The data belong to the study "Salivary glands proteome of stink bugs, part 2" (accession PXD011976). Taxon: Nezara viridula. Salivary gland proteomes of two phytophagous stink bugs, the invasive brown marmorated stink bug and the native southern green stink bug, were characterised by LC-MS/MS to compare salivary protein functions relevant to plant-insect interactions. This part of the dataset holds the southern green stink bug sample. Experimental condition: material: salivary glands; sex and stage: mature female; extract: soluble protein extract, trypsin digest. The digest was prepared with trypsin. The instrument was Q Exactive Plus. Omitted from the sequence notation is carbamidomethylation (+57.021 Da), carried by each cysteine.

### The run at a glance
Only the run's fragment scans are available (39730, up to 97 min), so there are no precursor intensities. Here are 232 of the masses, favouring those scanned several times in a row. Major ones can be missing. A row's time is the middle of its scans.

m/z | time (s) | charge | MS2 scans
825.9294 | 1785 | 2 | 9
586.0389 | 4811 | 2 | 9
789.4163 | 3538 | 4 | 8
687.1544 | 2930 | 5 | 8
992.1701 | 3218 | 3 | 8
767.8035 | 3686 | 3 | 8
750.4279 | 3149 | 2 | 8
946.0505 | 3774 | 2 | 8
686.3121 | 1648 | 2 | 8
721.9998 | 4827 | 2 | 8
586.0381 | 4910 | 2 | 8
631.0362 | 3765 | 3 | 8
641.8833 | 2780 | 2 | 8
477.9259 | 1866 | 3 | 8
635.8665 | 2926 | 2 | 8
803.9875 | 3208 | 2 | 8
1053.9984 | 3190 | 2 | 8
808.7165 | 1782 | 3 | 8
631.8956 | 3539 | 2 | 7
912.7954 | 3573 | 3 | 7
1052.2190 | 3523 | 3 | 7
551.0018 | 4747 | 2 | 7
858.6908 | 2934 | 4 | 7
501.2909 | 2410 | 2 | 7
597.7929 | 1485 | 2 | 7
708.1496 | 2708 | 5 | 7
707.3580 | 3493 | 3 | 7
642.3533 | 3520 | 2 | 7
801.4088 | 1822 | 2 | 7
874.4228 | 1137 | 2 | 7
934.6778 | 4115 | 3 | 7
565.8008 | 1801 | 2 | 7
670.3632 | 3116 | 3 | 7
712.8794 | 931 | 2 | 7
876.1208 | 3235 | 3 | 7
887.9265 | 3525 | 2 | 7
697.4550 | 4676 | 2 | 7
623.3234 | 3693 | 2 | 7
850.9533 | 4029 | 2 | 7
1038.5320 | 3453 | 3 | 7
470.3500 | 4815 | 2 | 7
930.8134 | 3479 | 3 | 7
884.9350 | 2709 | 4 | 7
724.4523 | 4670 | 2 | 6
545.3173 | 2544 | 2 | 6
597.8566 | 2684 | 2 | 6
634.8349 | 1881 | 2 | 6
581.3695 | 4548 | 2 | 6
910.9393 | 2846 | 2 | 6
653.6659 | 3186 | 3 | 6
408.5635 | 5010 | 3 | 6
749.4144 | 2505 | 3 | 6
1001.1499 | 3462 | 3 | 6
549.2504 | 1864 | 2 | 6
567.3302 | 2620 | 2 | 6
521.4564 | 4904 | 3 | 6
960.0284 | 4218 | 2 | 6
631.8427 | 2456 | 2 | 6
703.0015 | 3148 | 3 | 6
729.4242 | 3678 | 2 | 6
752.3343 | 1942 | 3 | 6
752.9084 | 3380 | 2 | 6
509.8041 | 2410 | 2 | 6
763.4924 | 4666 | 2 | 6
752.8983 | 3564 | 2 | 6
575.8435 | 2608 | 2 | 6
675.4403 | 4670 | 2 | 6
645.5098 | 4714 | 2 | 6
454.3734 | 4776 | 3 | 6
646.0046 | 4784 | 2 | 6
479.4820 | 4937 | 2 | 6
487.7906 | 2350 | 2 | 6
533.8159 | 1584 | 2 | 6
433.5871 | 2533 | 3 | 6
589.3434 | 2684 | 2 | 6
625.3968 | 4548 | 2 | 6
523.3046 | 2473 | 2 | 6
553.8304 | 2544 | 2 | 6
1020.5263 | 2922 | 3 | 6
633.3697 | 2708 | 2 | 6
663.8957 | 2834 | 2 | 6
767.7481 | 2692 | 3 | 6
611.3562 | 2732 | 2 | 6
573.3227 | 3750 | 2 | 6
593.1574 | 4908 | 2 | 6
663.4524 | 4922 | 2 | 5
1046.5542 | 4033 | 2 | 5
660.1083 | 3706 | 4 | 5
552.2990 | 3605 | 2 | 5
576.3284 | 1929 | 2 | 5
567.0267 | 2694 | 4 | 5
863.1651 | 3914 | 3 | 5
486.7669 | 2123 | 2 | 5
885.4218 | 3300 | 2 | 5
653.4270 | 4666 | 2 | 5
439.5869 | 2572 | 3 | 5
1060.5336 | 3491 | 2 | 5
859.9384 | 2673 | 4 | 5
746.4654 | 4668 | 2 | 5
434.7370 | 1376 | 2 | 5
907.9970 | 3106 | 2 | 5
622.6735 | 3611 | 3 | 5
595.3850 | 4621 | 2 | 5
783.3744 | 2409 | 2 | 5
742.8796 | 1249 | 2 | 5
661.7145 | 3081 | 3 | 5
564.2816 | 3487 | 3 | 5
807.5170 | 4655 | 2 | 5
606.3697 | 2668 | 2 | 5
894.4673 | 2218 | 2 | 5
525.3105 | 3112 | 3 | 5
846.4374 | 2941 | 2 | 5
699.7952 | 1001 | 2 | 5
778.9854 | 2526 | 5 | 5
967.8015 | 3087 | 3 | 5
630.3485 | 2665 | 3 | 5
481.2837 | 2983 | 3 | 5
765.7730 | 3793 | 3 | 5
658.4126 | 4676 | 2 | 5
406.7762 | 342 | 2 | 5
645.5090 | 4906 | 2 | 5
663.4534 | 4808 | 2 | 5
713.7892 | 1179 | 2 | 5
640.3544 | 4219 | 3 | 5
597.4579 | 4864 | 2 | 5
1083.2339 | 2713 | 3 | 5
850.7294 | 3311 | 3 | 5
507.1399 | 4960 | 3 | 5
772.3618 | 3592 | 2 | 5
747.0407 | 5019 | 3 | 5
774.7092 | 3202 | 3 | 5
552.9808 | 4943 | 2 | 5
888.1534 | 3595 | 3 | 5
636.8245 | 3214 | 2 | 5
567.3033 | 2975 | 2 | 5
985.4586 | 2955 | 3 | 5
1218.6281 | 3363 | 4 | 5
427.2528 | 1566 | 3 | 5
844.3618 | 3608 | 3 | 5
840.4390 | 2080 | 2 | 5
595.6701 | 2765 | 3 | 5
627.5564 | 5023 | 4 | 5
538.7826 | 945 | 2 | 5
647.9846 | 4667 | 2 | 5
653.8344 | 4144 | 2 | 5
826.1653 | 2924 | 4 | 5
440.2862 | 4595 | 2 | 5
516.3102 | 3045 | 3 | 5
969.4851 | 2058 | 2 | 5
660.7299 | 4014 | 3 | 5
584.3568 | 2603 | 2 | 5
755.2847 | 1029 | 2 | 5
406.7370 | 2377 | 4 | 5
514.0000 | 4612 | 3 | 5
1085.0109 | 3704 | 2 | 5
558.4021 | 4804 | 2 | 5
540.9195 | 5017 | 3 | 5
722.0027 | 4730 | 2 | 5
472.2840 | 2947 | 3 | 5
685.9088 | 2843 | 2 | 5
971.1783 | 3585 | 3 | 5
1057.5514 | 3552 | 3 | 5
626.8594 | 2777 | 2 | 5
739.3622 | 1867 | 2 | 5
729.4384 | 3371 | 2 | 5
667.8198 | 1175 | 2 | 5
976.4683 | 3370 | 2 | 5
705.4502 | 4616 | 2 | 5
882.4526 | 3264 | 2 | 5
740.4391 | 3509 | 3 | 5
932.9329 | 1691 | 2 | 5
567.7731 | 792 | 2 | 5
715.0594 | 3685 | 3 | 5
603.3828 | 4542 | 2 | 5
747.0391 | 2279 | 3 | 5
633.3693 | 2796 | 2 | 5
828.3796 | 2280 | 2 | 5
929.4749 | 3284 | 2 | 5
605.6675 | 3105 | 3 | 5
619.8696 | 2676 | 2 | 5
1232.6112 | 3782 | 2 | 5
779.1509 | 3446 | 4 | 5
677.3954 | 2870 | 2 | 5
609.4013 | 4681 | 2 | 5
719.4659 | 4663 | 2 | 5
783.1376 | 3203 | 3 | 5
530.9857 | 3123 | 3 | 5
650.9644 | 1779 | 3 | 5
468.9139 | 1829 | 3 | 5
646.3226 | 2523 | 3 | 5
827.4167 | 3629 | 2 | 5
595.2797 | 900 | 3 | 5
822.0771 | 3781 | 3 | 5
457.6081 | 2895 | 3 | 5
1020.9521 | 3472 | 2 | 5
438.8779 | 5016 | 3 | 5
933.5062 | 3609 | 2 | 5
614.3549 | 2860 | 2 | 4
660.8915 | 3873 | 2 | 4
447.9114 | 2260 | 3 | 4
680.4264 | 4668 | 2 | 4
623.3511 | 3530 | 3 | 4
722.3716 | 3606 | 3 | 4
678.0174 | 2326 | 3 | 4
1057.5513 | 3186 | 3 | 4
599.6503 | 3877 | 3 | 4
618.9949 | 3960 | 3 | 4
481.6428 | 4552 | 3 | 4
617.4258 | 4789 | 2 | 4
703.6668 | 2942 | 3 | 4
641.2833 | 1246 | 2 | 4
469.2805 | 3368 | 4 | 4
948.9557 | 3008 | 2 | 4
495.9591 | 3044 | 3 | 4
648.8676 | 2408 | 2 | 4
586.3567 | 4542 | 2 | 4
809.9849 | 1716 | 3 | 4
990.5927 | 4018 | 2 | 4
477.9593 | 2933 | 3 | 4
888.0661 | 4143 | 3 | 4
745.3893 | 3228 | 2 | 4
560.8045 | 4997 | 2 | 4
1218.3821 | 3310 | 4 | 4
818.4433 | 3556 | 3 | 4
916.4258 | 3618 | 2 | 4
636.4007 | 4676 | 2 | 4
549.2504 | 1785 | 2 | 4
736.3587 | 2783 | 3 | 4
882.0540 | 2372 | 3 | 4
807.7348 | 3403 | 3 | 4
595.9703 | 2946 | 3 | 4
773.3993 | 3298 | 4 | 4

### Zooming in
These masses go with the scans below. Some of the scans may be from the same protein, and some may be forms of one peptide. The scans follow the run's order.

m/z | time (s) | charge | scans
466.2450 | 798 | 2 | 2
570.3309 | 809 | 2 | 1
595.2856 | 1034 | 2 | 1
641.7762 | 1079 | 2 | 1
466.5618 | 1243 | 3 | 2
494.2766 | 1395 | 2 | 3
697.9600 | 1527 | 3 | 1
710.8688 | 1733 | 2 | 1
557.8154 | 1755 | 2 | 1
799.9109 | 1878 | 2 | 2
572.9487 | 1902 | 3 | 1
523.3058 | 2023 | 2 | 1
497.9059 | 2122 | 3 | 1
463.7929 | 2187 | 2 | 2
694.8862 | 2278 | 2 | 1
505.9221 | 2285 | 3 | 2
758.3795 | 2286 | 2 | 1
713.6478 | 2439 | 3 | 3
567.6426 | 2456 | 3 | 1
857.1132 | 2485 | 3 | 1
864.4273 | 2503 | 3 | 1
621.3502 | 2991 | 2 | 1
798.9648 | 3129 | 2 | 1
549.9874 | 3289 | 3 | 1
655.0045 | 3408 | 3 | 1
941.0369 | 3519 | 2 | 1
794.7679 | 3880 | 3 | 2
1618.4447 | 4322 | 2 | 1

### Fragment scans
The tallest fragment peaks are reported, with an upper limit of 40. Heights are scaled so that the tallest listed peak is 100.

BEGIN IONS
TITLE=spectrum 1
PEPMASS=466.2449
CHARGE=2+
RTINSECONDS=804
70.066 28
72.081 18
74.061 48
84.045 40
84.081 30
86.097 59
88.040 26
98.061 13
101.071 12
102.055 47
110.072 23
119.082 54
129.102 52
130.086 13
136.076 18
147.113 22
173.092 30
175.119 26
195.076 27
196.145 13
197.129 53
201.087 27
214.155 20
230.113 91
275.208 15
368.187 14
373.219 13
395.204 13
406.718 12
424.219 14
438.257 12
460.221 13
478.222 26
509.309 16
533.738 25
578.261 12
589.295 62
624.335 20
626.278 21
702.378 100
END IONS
Sequences that fit:
  TQIDGLER: 0.90
Annotated peaks: 74.061 = a1+, 84.045 = E-H2O immonium, 86.097 = L/I immonium, 88.040 = D immonium, 101.071 = Q immonium, 102.055 = E immonium, 175.119 = y1+, 230.113 = b2+, 406.718 = y7-H2O++, 589.295 = y5+, 702.378 = y6+

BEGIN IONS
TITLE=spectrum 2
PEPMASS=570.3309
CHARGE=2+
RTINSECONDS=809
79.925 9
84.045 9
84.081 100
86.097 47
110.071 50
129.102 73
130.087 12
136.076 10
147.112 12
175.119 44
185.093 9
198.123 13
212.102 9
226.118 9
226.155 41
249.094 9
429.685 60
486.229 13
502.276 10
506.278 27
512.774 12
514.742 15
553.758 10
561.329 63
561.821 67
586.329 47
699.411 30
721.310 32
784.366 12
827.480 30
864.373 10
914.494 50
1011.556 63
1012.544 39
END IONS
Sequences that fit:
  KPSQLTAPAAR: 0.98
Annotated peaks: 84.045 = Q-NH3 immonium, 84.081 = K-NH3 immonium, 86.097 = L/I immonium, 175.119 = y1+, 185.093 = internal PS, 226.155 = b2+, 506.278 = y10++, 561.329 = parent-H2O++, 561.821 = parent-NH3++, 586.329 = y6+, 699.411 = y7+, 827.480 = y8+, 914.494 = y9+, 1011.556 = y10+

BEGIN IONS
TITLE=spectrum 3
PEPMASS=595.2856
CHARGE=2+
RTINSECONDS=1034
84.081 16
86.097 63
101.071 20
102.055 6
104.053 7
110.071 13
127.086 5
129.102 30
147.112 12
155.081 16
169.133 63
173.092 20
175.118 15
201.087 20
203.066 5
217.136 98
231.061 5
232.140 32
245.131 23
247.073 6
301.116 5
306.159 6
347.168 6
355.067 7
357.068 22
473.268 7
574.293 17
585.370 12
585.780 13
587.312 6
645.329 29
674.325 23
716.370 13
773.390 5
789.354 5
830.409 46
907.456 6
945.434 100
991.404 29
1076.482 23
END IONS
Sequences that fit:
  IMDGGAAQVDGR: 0.99
Annotated peaks: 86.097 = L/I immonium, 101.071 = Q immonium, 104.053 = M immonium, 175.118 = y1+, 217.136 = a2+, 232.140 = y2+, 245.131 = b2+, 247.073 = internal MD, 347.168 = y3+, 574.293 = y5+, 645.329 = y6+, 716.370 = y7+, 773.390 = y8+, 830.409 = y9+, 945.434 = y10+, 1076.482 = y11+

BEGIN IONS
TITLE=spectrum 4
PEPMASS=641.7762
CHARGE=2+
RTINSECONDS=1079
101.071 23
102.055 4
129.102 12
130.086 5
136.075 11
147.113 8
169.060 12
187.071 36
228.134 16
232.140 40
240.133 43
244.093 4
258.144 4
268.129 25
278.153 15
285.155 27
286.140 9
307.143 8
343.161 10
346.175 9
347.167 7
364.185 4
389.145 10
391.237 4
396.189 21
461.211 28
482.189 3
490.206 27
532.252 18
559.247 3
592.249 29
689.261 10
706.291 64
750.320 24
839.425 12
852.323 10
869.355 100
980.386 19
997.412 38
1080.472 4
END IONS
Sequences that fit:
  EGVQYNMNDGR: 0.99
Annotated peaks: 101.071 = Q immonium, 102.055 = a1+, 136.075 = Y immonium, 169.060 = b2-H2O+, 187.071 = b2+, 228.134 = internal VQ, 232.140 = y2+, 258.144 = a3+, 268.129 = b3-H2O+, 285.155 = internal GVQ, 286.140 = b3+, 347.167 = y3+, 396.189 = b4-H2O+, 461.211 = y4+, 490.206 = y8-H2O++, 559.247 = b5-H2O+, 592.249 = y5+, 689.261 = y6-NH3+, 706.291 = y6+, 852.323 = y7-NH3+, 869.355 = y7+, 980.386 = y8-NH3+, 997.412 = y8+

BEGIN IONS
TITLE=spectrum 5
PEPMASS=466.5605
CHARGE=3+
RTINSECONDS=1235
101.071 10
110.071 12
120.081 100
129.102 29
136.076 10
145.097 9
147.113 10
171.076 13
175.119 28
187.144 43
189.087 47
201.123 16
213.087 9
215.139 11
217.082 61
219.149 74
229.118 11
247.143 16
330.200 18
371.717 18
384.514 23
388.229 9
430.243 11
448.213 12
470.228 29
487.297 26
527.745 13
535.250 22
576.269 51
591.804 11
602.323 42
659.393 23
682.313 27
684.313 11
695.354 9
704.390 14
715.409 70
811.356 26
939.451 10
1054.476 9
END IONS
Sequences that fit:
  FVPDKEFSGTDR: 0.99
Annotated peaks: 120.081 = F immonium, 175.119 = y1+, 189.087 = internal TD-CO, 213.087 = internal PD, 217.082 = internal TD, 219.149 = a2+, 247.143 = b2+, 384.514 = y10+++, 448.213 = y4+, 470.228 = y8++, 527.745 = y9++, 535.250 = y5+, 576.269 = y10++, 682.313 = y6+, 811.356 = y7+, 939.451 = y8+, 1054.476 = y9+

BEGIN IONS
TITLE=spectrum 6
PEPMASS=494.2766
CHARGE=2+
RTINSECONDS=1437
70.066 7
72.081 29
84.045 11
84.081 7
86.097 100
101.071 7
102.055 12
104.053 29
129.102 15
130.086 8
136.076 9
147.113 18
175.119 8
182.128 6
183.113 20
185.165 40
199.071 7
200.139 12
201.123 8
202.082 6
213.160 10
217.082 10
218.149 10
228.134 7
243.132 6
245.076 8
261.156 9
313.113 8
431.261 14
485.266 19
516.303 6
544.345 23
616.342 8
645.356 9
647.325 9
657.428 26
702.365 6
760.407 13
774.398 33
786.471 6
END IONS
Sequences that fit:
  GGSELLNVAK: 0.99
Annotated peaks: 72.081 = V immonium, 84.045 = E-H2O immonium, 84.081 = K-NH3 immonium, 86.097 = L/I immonium, 102.055 = E immonium, 129.102 = y1-H2O+, 130.086 = y1-NH3+, 147.113 = y1+, 199.071 = internal SE-H2O, 200.139 = y2-H2O+, 201.123 = y2-NH3+, 202.082 = b3+, 217.082 = internal SE, 218.149 = y2+, 228.134 = internal LN, 243.132 = internal EL, 313.113 = b4-H2O+, 431.261 = y4+, 485.266 = parent-H2O++, 544.345 = y5+, 657.428 = y6+, 786.471 = y7+

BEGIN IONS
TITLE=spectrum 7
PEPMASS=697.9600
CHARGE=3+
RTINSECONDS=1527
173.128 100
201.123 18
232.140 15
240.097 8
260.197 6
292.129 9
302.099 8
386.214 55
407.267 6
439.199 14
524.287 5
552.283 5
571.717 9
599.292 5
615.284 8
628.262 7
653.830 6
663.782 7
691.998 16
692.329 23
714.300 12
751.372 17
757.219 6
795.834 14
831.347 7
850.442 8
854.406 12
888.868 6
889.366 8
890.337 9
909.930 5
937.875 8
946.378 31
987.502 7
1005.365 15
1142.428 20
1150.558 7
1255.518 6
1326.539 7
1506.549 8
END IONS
Sequences that fit:
  SIDDAYTALHDCDNDPNR: 0.99
Annotated peaks: 173.128 = a2+, 201.123 = b2+, 302.099 = internal DDA, 386.214 = y3+, 571.717 = y9++, 615.284 = y5+, 628.262 = y10++, 663.782 = y11++, 714.300 = y12++, 795.834 = y13++, 831.347 = y14++, 888.868 = y15++, 889.366 = y15++ M+1, 890.337 = y7+, 937.875 = y16-NH3++, 946.378 = y16++, 1005.365 = y8+, 1142.428 = y9+, 1255.518 = y10+, 1326.539 = y11+
Apparently also in the isolation window: QQQGSEQGVYHVYLQDGR/3 at m/z 698.00, with 232.140 = y2+, 751.372 = y6+, 850.442 = y7+, 987.502 = y8+, 1150.558 = y9+

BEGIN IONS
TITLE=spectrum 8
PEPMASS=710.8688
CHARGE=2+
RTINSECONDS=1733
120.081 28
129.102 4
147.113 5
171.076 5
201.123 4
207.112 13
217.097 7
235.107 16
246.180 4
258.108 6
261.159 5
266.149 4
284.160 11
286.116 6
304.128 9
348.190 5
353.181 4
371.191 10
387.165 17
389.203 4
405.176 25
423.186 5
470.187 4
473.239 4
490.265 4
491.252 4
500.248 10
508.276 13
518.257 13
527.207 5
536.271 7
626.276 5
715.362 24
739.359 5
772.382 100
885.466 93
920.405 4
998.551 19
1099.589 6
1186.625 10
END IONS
Sequences that fit:
  FSSTIIGPNEEVK: 0.99
Annotated peaks: 120.081 = F immonium, 129.102 = y1-H2O+, 147.113 = y1+, 207.112 = a2+, 217.097 = b2-H2O+, 235.107 = b2+, 246.180 = y2+, 304.128 = b3-H2O+, 389.203 = internal SSTI, 405.176 = b4-H2O+, 423.186 = b4+, 470.187 = internal PNEE, 508.276 = a5+, 518.257 = b5-H2O+, 536.271 = b5+, 715.362 = y6+, 772.382 = y7+, 885.466 = y8+, 998.551 = y9+, 1099.589 = y10+, 1186.625 = y11+

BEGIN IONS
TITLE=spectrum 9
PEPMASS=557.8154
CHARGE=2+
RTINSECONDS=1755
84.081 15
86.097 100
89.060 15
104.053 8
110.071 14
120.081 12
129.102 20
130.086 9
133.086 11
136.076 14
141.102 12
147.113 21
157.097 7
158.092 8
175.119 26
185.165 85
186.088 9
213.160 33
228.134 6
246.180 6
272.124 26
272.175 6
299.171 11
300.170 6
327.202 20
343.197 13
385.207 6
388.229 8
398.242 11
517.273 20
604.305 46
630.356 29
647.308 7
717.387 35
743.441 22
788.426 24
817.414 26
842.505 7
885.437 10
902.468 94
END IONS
Sequences that fit:
  VGDVILEVNR at M+1: 0.90
Annotated peaks: 86.097 = L/I immonium, 129.102 = a2+, 157.097 = b2+, 158.092 = y1-NH3+, 175.119 = y1+, 272.124 = b3+, 385.207 = internal GDVI, 388.229 = y3+, 517.273 = y4+, 630.356 = y5+, 743.441 = y6+, 842.505 = y7+

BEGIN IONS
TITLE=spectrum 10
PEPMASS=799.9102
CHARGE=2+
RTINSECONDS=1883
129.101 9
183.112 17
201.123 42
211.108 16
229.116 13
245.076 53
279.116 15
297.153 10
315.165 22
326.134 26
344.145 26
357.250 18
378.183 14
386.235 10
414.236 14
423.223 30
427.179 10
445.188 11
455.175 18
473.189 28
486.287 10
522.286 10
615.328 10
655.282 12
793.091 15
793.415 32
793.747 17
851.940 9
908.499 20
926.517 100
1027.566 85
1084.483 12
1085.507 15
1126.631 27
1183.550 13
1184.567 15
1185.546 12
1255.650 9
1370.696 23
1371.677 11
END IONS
Sequences that fit: no reliable match

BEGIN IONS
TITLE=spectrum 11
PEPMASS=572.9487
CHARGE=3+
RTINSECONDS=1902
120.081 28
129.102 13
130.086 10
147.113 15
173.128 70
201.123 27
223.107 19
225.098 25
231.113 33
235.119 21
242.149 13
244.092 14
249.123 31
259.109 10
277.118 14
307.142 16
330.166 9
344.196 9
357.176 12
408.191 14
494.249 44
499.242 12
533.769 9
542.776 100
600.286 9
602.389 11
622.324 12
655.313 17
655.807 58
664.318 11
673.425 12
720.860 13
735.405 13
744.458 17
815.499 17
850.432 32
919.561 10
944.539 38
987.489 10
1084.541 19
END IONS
Sequences that fit:
  EFIQDPHDLTLTCK: 0.99
Annotated peaks: 120.081 = F immonium, 129.102 = y1-H2O+, 130.086 = y1-NH3+, 147.113 = y1+, 235.119 = internal PH, 242.149 = internal IQ, 244.092 = internal QD, 249.123 = a2+, 259.109 = b2-H2O+, 277.118 = b2+, 307.142 = y2+, 330.166 = internal DLT, 357.176 = internal IQD, 408.191 = y3+, 494.249 = y8++, 533.769 = y9-H2O++, 542.776 = y9++, 600.286 = y10++, 622.324 = y5+, 655.807 = y11-NH3++, 664.318 = y11++, 720.860 = y12++, 735.405 = y6+, 850.432 = y7+, 987.489 = y8+, 1084.541 = y9+

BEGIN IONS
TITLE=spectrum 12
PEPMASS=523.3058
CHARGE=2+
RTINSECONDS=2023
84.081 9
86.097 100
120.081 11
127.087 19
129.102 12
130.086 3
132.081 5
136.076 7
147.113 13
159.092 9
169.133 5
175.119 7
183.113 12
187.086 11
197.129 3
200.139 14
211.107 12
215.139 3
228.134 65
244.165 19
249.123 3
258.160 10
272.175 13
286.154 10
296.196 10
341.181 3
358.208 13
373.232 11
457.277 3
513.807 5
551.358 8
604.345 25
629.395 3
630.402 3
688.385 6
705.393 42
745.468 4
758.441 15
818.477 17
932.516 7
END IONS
Sequences that fit:
  LNITFVNPK: 0.99
Annotated peaks: 84.081 = K-NH3 immonium, 86.097 = L/I immonium, 120.081 = F immonium, 129.102 = y1-H2O+, 130.086 = y1-NH3+, 147.113 = y1+, 197.129 = internal IT-H2O, 200.139 = a2+, 211.107 = b2-NH3+, 215.139 = internal IT, 228.134 = b2+, 244.165 = y2+, 249.123 = internal TF, 341.181 = y3-NH3+, 358.208 = y3+, 457.277 = y4+, 604.345 = y5+, 705.393 = y6+, 818.477 = y7+, 932.516 = y8+

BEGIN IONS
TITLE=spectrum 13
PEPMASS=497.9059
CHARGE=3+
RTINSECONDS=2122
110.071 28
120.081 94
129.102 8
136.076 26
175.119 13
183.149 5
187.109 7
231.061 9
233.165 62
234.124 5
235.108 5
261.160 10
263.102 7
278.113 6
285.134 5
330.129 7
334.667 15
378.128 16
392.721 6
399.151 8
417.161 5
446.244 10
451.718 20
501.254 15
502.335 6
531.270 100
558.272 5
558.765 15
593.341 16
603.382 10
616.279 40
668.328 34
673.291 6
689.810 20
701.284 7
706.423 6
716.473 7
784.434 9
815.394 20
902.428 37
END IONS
Sequences that fit:
  LFDDVSFHPCVR: 0.99
Annotated peaks: 110.071 = H immonium, 120.081 = F immonium, 175.119 = y1+, 187.109 = internal VS, 231.061 = internal DD, 233.165 = a2+, 235.108 = internal SF, 261.160 = b2+, 263.102 = internal FD, 285.134 = internal FH, 330.129 = internal DDV, 334.667 = y5++, 378.128 = internal FDD, 417.161 = internal DDVS, 451.718 = y7++, 501.254 = y8++, 531.270 = y4+, 558.765 = y9++, 616.279 = y10++, 668.328 = y5+, 689.810 = y11++, 815.394 = y6+, 902.428 = y7+

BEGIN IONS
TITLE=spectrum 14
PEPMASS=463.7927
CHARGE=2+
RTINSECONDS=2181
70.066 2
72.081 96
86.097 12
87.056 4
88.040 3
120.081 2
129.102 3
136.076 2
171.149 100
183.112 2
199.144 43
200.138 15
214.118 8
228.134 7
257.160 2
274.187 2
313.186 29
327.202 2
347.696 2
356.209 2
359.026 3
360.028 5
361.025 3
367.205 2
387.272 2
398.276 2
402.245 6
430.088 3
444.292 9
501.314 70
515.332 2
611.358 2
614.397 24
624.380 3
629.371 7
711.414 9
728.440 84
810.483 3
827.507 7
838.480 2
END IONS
Sequences that fit:
  VVNNLVIR: 0.60
Annotated peaks: 72.081 = V immonium, 86.097 = L/I immonium, 87.056 = N immonium, 171.149 = a2+, 199.144 = b2+, 200.138 = internal NL-CO, 214.118 = internal VN, 228.134 = internal NL, 313.186 = b3+, 327.202 = internal NLV, 356.209 = y6-NH3++, 387.272 = y3+, 614.397 = y5+, 711.414 = y6-NH3+, 728.440 = y6+, 810.483 = y7-NH3+, 827.507 = y7+

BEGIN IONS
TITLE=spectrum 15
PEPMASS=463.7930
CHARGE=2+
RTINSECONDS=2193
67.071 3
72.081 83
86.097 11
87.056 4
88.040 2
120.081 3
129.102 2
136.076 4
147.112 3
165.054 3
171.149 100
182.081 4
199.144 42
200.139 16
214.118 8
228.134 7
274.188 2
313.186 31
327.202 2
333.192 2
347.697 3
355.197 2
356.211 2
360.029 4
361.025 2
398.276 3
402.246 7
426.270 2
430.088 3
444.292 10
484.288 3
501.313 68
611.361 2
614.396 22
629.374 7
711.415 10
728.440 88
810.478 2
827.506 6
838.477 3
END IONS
Sequences that fit:
  VVNLVGGIR: 0.65
  VVLNVGGIR: 0.05
Two adjacent residues could be the other way round.
Annotated peaks (top candidate): 72.081 = V immonium, 86.097 = L/I immonium, 87.056 = N immonium, 171.149 = a2+, 199.144 = b2+, 200.139 = internal NL-CO, 214.118 = internal VN, 228.134 = internal NL, 313.186 = b3+, 327.202 = internal VNL, 356.211 = y7-NH3++, 398.276 = a4+, 402.246 = y4+, 426.270 = b4+, 484.288 = y5-NH3+, 501.313 = y5+, 614.396 = y6+, 711.415 = y7-NH3+, 728.440 = y7+, 810.478 = y8-NH3+, 827.506 = y8+

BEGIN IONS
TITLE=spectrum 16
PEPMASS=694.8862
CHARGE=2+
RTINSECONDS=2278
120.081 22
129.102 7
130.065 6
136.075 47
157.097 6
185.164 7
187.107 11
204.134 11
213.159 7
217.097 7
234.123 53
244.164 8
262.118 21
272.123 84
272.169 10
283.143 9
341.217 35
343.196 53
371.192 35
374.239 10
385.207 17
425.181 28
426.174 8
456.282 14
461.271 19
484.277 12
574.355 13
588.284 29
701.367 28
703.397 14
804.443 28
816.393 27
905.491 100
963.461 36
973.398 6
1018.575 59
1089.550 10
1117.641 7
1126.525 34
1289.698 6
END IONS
Sequences that fit:
  VGDVITTEISGLGK: 0.99
Annotated peaks: 129.102 = a2+, 157.097 = b2+, 185.164 = internal VI-CO, 187.107 = y2-NH3+, 204.134 = y2+, 213.159 = internal VI, 272.123 = b3+, 343.196 = y7-H2O++, 371.192 = b4+, 374.239 = y4+, 385.207 = internal GDVI, 456.282 = a5+, 461.271 = y5+, 484.277 = b5+, 574.355 = y6+, 703.397 = y7+, 804.443 = y8+, 905.491 = y9+, 1018.575 = y10+, 1117.641 = y11+, 1289.698 = y13+

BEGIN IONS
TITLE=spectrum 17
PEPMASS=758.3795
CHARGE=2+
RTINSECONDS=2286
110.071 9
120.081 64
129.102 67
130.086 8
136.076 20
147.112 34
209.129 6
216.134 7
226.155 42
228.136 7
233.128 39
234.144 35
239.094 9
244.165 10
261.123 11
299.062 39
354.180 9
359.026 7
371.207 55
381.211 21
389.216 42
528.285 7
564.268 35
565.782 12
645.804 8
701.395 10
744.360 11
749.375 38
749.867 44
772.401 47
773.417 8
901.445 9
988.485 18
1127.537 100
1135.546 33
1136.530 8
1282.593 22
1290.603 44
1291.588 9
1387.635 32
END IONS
Sequences that fit:
  KPYPEEPFFFSK: 0.99
Annotated peaks: 120.081 = F immonium, 129.102 = y1-H2O+, 130.086 = y1-NH3+, 136.076 = Y immonium, 147.112 = y1+, 209.129 = b2-NH3+, 216.134 = y2-H2O+, 226.155 = b2+, 233.128 = internal PY-CO, 234.144 = y2+, 261.123 = internal PY, 371.207 = b3-H2O+, 381.211 = y3+, 389.216 = b3+, 528.285 = y4+, 564.268 = y9++, 645.804 = y10++, 744.360 = b6+, 749.375 = parent-H2O++, 749.867 = parent-NH3++, 772.401 = y6+, 901.445 = y7+, 988.485 = b8+, 1127.537 = y9+, 1135.546 = b9+, 1290.603 = y10+, 1387.635 = y11+

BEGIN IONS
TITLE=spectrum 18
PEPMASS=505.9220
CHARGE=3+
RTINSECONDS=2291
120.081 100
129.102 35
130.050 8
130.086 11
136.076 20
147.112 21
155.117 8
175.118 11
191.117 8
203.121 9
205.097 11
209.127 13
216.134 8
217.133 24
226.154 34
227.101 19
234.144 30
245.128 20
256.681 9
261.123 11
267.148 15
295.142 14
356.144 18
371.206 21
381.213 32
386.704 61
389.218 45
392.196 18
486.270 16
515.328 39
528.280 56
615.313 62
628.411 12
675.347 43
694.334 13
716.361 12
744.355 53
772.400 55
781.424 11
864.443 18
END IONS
The same neutral mass as scan 17, at another charge and at about the same time. The peaks in common include scan 17's b2+, b3+, b6+, y1+, y2+, y3+, y4+ and y6+.
Sequences that fit:
  KPYPEEPFFFSK: 0.99
Annotated peaks: 120.081 = F immonium, 129.102 = y1-H2O+, 130.086 = y1-NH3+, 136.076 = Y immonium, 147.112 = y1+, 209.127 = b2-NH3+, 216.134 = y2-H2O+, 217.133 = internal PF-CO, 226.154 = b2+, 227.101 = internal PE, 234.144 = y2+, 245.128 = internal PF, 261.123 = internal PY, 267.148 = internal FF-CO, 295.142 = internal FF, 356.144 = internal PEE, 371.206 = b3-H2O+, 381.213 = y3+, 386.704 = y6++, 389.218 = b3+, 392.196 = internal PFF, 486.270 = b4+, 528.280 = y4+, 615.313 = b5+, 675.347 = y5+, 694.334 = y11++, 716.361 = a6+, 744.355 = b6+, 772.400 = y6+

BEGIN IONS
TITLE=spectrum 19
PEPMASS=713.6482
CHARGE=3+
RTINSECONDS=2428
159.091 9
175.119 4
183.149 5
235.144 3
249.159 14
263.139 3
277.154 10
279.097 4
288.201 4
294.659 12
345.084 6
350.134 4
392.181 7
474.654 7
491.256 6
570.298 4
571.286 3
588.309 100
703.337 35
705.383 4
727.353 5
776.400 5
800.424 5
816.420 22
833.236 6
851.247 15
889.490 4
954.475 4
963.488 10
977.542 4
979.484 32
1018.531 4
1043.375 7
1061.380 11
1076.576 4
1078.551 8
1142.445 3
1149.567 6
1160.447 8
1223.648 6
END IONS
Sequences that fit: unknown

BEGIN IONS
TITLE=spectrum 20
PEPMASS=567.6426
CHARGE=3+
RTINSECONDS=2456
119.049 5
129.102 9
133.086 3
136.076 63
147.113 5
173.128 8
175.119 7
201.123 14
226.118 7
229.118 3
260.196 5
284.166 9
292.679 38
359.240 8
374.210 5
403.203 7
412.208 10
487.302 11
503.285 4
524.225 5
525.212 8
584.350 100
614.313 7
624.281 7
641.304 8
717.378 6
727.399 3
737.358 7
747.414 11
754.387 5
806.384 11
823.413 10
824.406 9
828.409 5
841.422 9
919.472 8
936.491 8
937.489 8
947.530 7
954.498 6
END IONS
Sequences that fit:
  QFEHVLSLYPQALR: 0.99
Annotated peaks: 136.076 = Y immonium, 173.128 = internal LS-CO, 175.119 = y1+, 201.123 = internal LS, 226.118 = internal PQ, 284.166 = y5-NH3++, 292.679 = y5++, 359.240 = y3+, 374.210 = y6++, 412.208 = b7-H2O++, 487.302 = y4+, 524.225 = b4-H2O+, 525.212 = b4-NH3+, 584.350 = y5+, 624.281 = b5-NH3+, 641.304 = b5+, 737.358 = b6-NH3+, 747.414 = y6+, 754.387 = b6+, 823.413 = b7-H2O+, 841.422 = b7+, 936.491 = b8-H2O+, 937.489 = b8-H2O+ M+1, 947.530 = y8+, 954.498 = b8+

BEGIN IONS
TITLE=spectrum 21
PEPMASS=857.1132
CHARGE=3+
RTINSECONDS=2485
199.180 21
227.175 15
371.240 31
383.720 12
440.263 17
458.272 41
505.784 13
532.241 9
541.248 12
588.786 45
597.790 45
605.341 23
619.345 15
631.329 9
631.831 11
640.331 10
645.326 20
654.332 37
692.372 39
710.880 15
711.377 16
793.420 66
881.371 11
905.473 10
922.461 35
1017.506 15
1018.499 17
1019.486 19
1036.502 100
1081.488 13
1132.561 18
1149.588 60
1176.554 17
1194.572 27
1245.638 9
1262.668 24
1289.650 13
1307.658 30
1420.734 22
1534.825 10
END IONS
Sequences that fit:
  LLPHQSGATSDSLLLNETSFSPVR: 0.99
Annotated peaks: 199.180 = a2+, 227.175 = b2+, 371.240 = y3+, 440.263 = y4-H2O+, 458.272 = y4+, 588.786 = b12-H2O++, 597.790 = b12++, 605.341 = y5+, 645.326 = b13-H2O++, 654.332 = b13++, 692.372 = y6+, 710.880 = b14++, 711.377 = b14++ M+1, 793.420 = y7+, 905.473 = b9+, 922.461 = y8+, 1018.499 = y9-H2O+, 1019.486 = y9-NH3+, 1036.502 = y9+, 1132.561 = y10-NH3+, 1149.588 = y10+, 1176.554 = b12-H2O+, 1194.572 = b12+, 1245.638 = y11-NH3+, 1262.668 = y11+, 1289.650 = b13-H2O+, 1307.658 = b13+, 1420.734 = b14+

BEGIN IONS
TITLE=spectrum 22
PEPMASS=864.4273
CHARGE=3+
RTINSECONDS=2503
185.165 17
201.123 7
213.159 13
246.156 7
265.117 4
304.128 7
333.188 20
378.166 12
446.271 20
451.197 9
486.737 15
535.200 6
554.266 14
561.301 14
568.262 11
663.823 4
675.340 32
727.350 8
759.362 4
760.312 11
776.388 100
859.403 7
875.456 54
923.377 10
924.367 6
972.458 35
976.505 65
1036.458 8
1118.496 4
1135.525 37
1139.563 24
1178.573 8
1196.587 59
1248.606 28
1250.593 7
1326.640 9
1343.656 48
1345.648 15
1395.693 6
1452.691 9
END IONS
Sequences that fit:
  LVSKDEANDYIFGYTVTNDISAR: 0.99
Annotated peaks: 185.165 = a2+, 201.123 = internal TV, 213.159 = b2+, 246.156 = y2+, 265.117 = internal YT, 333.188 = y3+, 446.271 = y4+, 486.737 = b9++, 561.301 = y5+, 568.262 = b10++, 663.823 = y12-NH3++, 675.340 = y6+, 759.362 = y7-NH3+, 776.388 = y7+, 859.403 = y15-NH3++, 875.456 = y8+, 972.458 = b9+, 976.505 = y9+, 1118.496 = b10-NH3+, 1135.525 = b10+, 1139.563 = y10+, 1178.573 = y11-H2O+, 1196.587 = y11+, 1248.606 = b11+, 1326.640 = y12-NH3+, 1343.656 = y12+, 1452.691 = b13+

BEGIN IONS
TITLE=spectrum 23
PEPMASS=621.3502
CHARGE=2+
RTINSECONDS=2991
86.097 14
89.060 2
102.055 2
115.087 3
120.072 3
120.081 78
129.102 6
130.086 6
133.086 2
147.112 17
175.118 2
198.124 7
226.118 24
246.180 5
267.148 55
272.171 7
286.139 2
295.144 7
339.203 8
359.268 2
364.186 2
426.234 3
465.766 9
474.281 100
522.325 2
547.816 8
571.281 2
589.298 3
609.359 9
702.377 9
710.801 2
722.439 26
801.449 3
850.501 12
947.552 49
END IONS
Sequences that fit:
  FFPQLSYLVK: 0.99
Annotated peaks: 86.097 = L/I immonium, 120.081 = F immonium, 129.102 = y1-H2O+, 130.086 = y1-NH3+, 147.112 = y1+, 198.124 = internal PQ-CO, 226.118 = internal PQ, 246.180 = y2+, 267.148 = a2+, 295.144 = b2+, 339.203 = internal PQL, 359.268 = y3+, 364.186 = internal LSY, 426.234 = internal PQLS, 465.766 = y8-NH3++, 474.281 = y8++, 522.325 = y4+, 547.816 = y9++, 589.298 = internal PQLSY, 609.359 = y5+, 702.377 = internal PQLSYL, 722.439 = y6+, 850.501 = y7+, 947.552 = y8+

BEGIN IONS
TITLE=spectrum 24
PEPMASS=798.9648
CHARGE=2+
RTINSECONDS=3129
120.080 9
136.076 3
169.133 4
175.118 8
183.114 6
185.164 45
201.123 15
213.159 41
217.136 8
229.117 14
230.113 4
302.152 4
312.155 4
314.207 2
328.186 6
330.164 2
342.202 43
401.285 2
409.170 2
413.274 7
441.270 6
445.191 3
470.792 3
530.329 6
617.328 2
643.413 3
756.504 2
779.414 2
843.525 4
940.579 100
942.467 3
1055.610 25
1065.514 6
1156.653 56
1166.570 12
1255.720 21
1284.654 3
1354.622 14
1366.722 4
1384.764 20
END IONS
Sequences that fit:
  LVEVTDPSLIELIR: 0.99
Annotated peaks: 175.118 = y1+, 183.114 = internal VT-H2O, 185.164 = a2+, 201.123 = internal VT, 213.159 = b2+, 229.117 = internal VE, 312.155 = internal EVT-H2O, 314.207 = a3+, 328.186 = internal VEV, 330.164 = internal EVT, 342.202 = b3+, 401.285 = y3+, 413.274 = a4+, 441.270 = b4+, 445.191 = internal EVTD, 470.792 = y8++, 530.329 = y4+, 643.413 = y5+, 843.525 = y7+, 940.579 = y8+, 1055.610 = y9+, 1156.653 = y10+, 1255.720 = y11+, 1384.764 = y12+
Apparently also in the isolation window: IMGMTDEDLSAIFR/2 at m/z 799.88, with 302.152 = b3+, 1065.514 = y9+, 1166.570 = y10+, 1354.622 = y12+

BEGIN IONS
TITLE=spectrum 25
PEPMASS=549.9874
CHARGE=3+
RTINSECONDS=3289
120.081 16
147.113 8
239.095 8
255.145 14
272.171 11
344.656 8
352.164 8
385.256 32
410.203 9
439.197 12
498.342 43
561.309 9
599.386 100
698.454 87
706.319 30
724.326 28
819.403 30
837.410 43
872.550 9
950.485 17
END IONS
Sequences that fit:
  DHVSPTSLLVTLIPR: 0.99
Annotated peaks: 255.145 = y2-NH3+, 272.171 = y2+, 352.164 = b3+, 385.256 = y3+, 410.203 = b8-H2O++, 439.197 = b4+, 498.342 = y4+, 599.386 = y5+, 698.454 = y6+, 706.319 = b7-H2O+, 724.326 = b7+, 819.403 = b8-H2O+, 837.410 = b8+, 950.485 = b9+

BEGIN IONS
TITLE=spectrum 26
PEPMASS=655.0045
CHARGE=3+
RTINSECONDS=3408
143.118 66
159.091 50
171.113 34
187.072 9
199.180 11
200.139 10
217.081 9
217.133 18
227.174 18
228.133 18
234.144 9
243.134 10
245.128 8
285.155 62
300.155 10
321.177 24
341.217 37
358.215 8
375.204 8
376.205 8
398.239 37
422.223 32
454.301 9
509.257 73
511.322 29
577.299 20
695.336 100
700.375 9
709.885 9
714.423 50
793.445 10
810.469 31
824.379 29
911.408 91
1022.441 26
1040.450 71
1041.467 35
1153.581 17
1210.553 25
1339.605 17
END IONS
Sequences that fit:
  AVNLLLEGIESEWSTSSK: 0.99
Annotated peaks: 143.118 = a2+, 159.091 = W immonium, 171.113 = b2+, 187.072 = internal EG, 199.180 = internal LL-CO, 200.139 = internal NL-CO, 217.081 = internal ES, 227.174 = internal LL, 228.133 = internal NL, 234.144 = y2+, 243.134 = internal LE, 285.155 = b3+, 300.155 = internal LEG, 321.177 = y3+, 341.217 = internal NLL, 398.239 = b4+, 422.223 = y4+, 454.301 = internal NLLL, 509.257 = y5+, 511.322 = b5+, 695.336 = y6+, 793.445 = b8-NH3+, 810.469 = b8+, 824.379 = y7+, 911.408 = y8+, 1022.441 = y9-H2O+, 1040.450 = y9+, 1210.553 = y11+, 1339.605 = y12+

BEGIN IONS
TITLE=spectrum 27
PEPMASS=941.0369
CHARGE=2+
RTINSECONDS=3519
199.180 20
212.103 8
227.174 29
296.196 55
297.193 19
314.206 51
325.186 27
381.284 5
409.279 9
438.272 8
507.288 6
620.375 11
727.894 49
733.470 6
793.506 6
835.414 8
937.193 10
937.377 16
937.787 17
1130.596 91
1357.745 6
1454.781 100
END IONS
Sequences that fit:
  LLSLPGGLPVVCVGSVWK: 0.90
Annotated peaks: 199.180 = a2+, 212.103 = internal PGG, 227.174 = b2+, 296.196 = b3-H2O+, 314.206 = b3+, 325.186 = internal LPGG, 409.279 = b4-H2O+, 620.375 = b7-H2O+, 727.894 = y14++, 733.470 = b8-H2O+, 835.414 = y7+, 1130.596 = y10+, 1357.745 = y13+, 1454.781 = y14+

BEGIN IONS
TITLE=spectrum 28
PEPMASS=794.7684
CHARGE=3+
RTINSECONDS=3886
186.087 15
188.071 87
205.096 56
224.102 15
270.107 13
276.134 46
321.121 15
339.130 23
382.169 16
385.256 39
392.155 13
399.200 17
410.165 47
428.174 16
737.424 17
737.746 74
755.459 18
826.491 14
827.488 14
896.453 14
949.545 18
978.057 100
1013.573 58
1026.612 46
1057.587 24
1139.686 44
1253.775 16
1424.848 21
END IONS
Sequences that fit:
  DGPSAGCTIVTALLSLAQNKPIR: 0.90
Annotated peaks: 270.107 = b3+, 339.130 = b4-H2O+, 385.256 = y3+, 410.165 = b5-H2O+, 428.174 = b5+, 755.459 = y6+, 826.491 = y7+, 827.488 = y7+ M+1, 949.545 = y17++, 978.057 = y18++, 1013.573 = y19++, 1026.612 = y9+, 1139.686 = y10+, 1424.848 = y13+

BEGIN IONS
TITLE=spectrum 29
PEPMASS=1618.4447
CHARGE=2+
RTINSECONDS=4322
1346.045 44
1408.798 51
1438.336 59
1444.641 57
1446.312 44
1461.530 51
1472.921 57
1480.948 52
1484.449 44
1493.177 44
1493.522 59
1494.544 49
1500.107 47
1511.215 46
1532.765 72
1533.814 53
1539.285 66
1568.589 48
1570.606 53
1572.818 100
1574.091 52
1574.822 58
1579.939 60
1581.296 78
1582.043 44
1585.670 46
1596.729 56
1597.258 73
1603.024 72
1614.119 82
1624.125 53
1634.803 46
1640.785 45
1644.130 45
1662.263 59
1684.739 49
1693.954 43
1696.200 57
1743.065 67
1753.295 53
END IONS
Sequences that fit: unassigned

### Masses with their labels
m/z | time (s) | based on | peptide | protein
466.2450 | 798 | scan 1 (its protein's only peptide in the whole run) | TQIDGLER | Legumain (A0A9P0HHW4) (rests on one peptide)
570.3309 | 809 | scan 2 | KPSQLTAPAAR | Large subunit GTPase 1 homolog (A0A9P0ML56)
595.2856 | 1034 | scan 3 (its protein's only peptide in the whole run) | IMDGGAAQVDGR | PDZ domain-containing protein (A0A9P0HDT3) (rests on one peptide)
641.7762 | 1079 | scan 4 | EGVQYNMNDGR | Protein lingerer (A0A9P0E8F6)
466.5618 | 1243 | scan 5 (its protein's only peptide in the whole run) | FVPDKEFSGTDR | SKI-interacting protein SKIP SNW domain-containing protein (A0A9P0H6K0) (rests on one peptide)
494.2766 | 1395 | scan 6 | GGSELLNVAK | Fumarylacetoacetase-like C-terminal domain-containing protein (A0A9P0HNI9)
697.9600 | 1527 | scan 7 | SIDDAYTALHDCDNDPNR | Protein lingerer (A0A9P0E8F6)
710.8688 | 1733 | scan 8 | FSSTIIGPNEEVK | Fumarylacetoacetase-like C-terminal domain-containing protein (A0A9P0HNI9)
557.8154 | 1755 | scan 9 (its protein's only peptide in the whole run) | VGDVILEVNR at M+1 | PDZ domain-containing protein (A0A9P0HDT3) (rests on one peptide)
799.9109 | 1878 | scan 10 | unknown | -
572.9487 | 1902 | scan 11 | EFIQDPHDLTLTCK | Fumarylacetoacetase-like C-terminal domain-containing protein (A0A9P0HNI9)
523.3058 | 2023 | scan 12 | LNITFVNPK | Large subunit GTPase 1 homolog (A0A9P0ML56)
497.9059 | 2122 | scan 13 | LFDDVSFHPCVR | MHD domain-containing protein (A0A9P0H506)
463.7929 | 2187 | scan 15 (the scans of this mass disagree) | VVNLVGGIR (uncertain) | -
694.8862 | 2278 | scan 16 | VGDVITTEISGLGK | Fumarylacetoacetase-like C-terminal domain-containing protein (A0A9P0HNI9)
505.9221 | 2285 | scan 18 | KPYPEEPFFFSK | Fumarylacetoacetase-like C-terminal domain-containing protein (A0A9P0HNI9)
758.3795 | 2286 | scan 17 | KPYPEEPFFFSK | Fumarylacetoacetase-like C-terminal domain-containing protein (A0A9P0HNI9)
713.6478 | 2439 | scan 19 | unknown | -
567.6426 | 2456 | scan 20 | QFEHVLSLYPQALR | Uncharacterized protein (A0A9P0E3P7)
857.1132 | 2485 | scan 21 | LLPHQSGATSDSLLLNETSFSPVR | Protein lingerer (A0A9P0E8F6)
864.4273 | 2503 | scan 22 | LVSKDEANDYIFGYTVTNDISAR | Fumarylacetoacetase-like C-terminal domain-containing protein (A0A9P0HNI9)
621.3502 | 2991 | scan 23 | FFPQLSYLVK | Uncharacterized protein (A0A9P0E3P7)
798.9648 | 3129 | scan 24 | LVEVTDPSLIELIR | Lon protease homolog, mitochondrial (A0A9P0MUK1)
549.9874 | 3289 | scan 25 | DHVSPTSLLVTLIPR | Large subunit GTPase 1 homolog (A0A9P0ML56)
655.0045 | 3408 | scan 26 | AVNLLLEGIESEWSTSSK | Protein lingerer (A0A9P0E8F6)
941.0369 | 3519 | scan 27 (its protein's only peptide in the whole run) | LLSLPGGLPVVCVGSVWK | N-acetyl-D-glucosamine kinase (A0A9P0H3V1) (rests on one peptide)
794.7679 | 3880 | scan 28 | DGPSAGCTIVTALLSLAQNKPIR | Lon protease homolog, mitochondrial (A0A9P0MUK1)
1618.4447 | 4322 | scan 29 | unknown | -

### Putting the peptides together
- Scans 2, 12 and 25: 3 peptides of Large subunit GTPase 1 homolog (NEZAVI_LOCUS5853, A0A9P0ML56). These scans cover residues 74-82, 436-450 and 537-547 of its 618 residues.
- Scans 3 and 9: 2 peptides of PDZ domain-containing protein (NEZAVI_LOCUS9456, A0A9P0HDT3). These scans cover residues 62-71 and 143-154 of its 318 residues.
- Scans 4, 7, 21 and 26: 4 peptides of Protein lingerer (NEZAVI_LOCUS3533, A0A9P0E8F6). These scans cover residues 73-108, 467-490 and 771-781 of its 1015 residues.
- Scans 6, 8, 11, 16, 17, 18 and 22: 6 peptides of Fumarylacetoacetase-like C-terminal domain-containing protein (NEZAVI_LOCUS13602, A0A9P0HNI9). These scans cover residues 92-101, 144-168, 192-214, 246-259 and 316-329 of its 335 residues.
- Scans 20 and 23: 2 peptides of Uncharacterized protein (NEZAVI_LOCUS2215, A0A9P0E3P7). These scans cover residues 19-32 and 87-96 of its 302 residues.
- Scans 24 and 28: 2 peptides of Lon protease homolog, mitochondrial (NEZAVI_LOCUS15370, A0A9P0MUK1). These scans cover residues 131-144 and 857-879 of its 955 residues.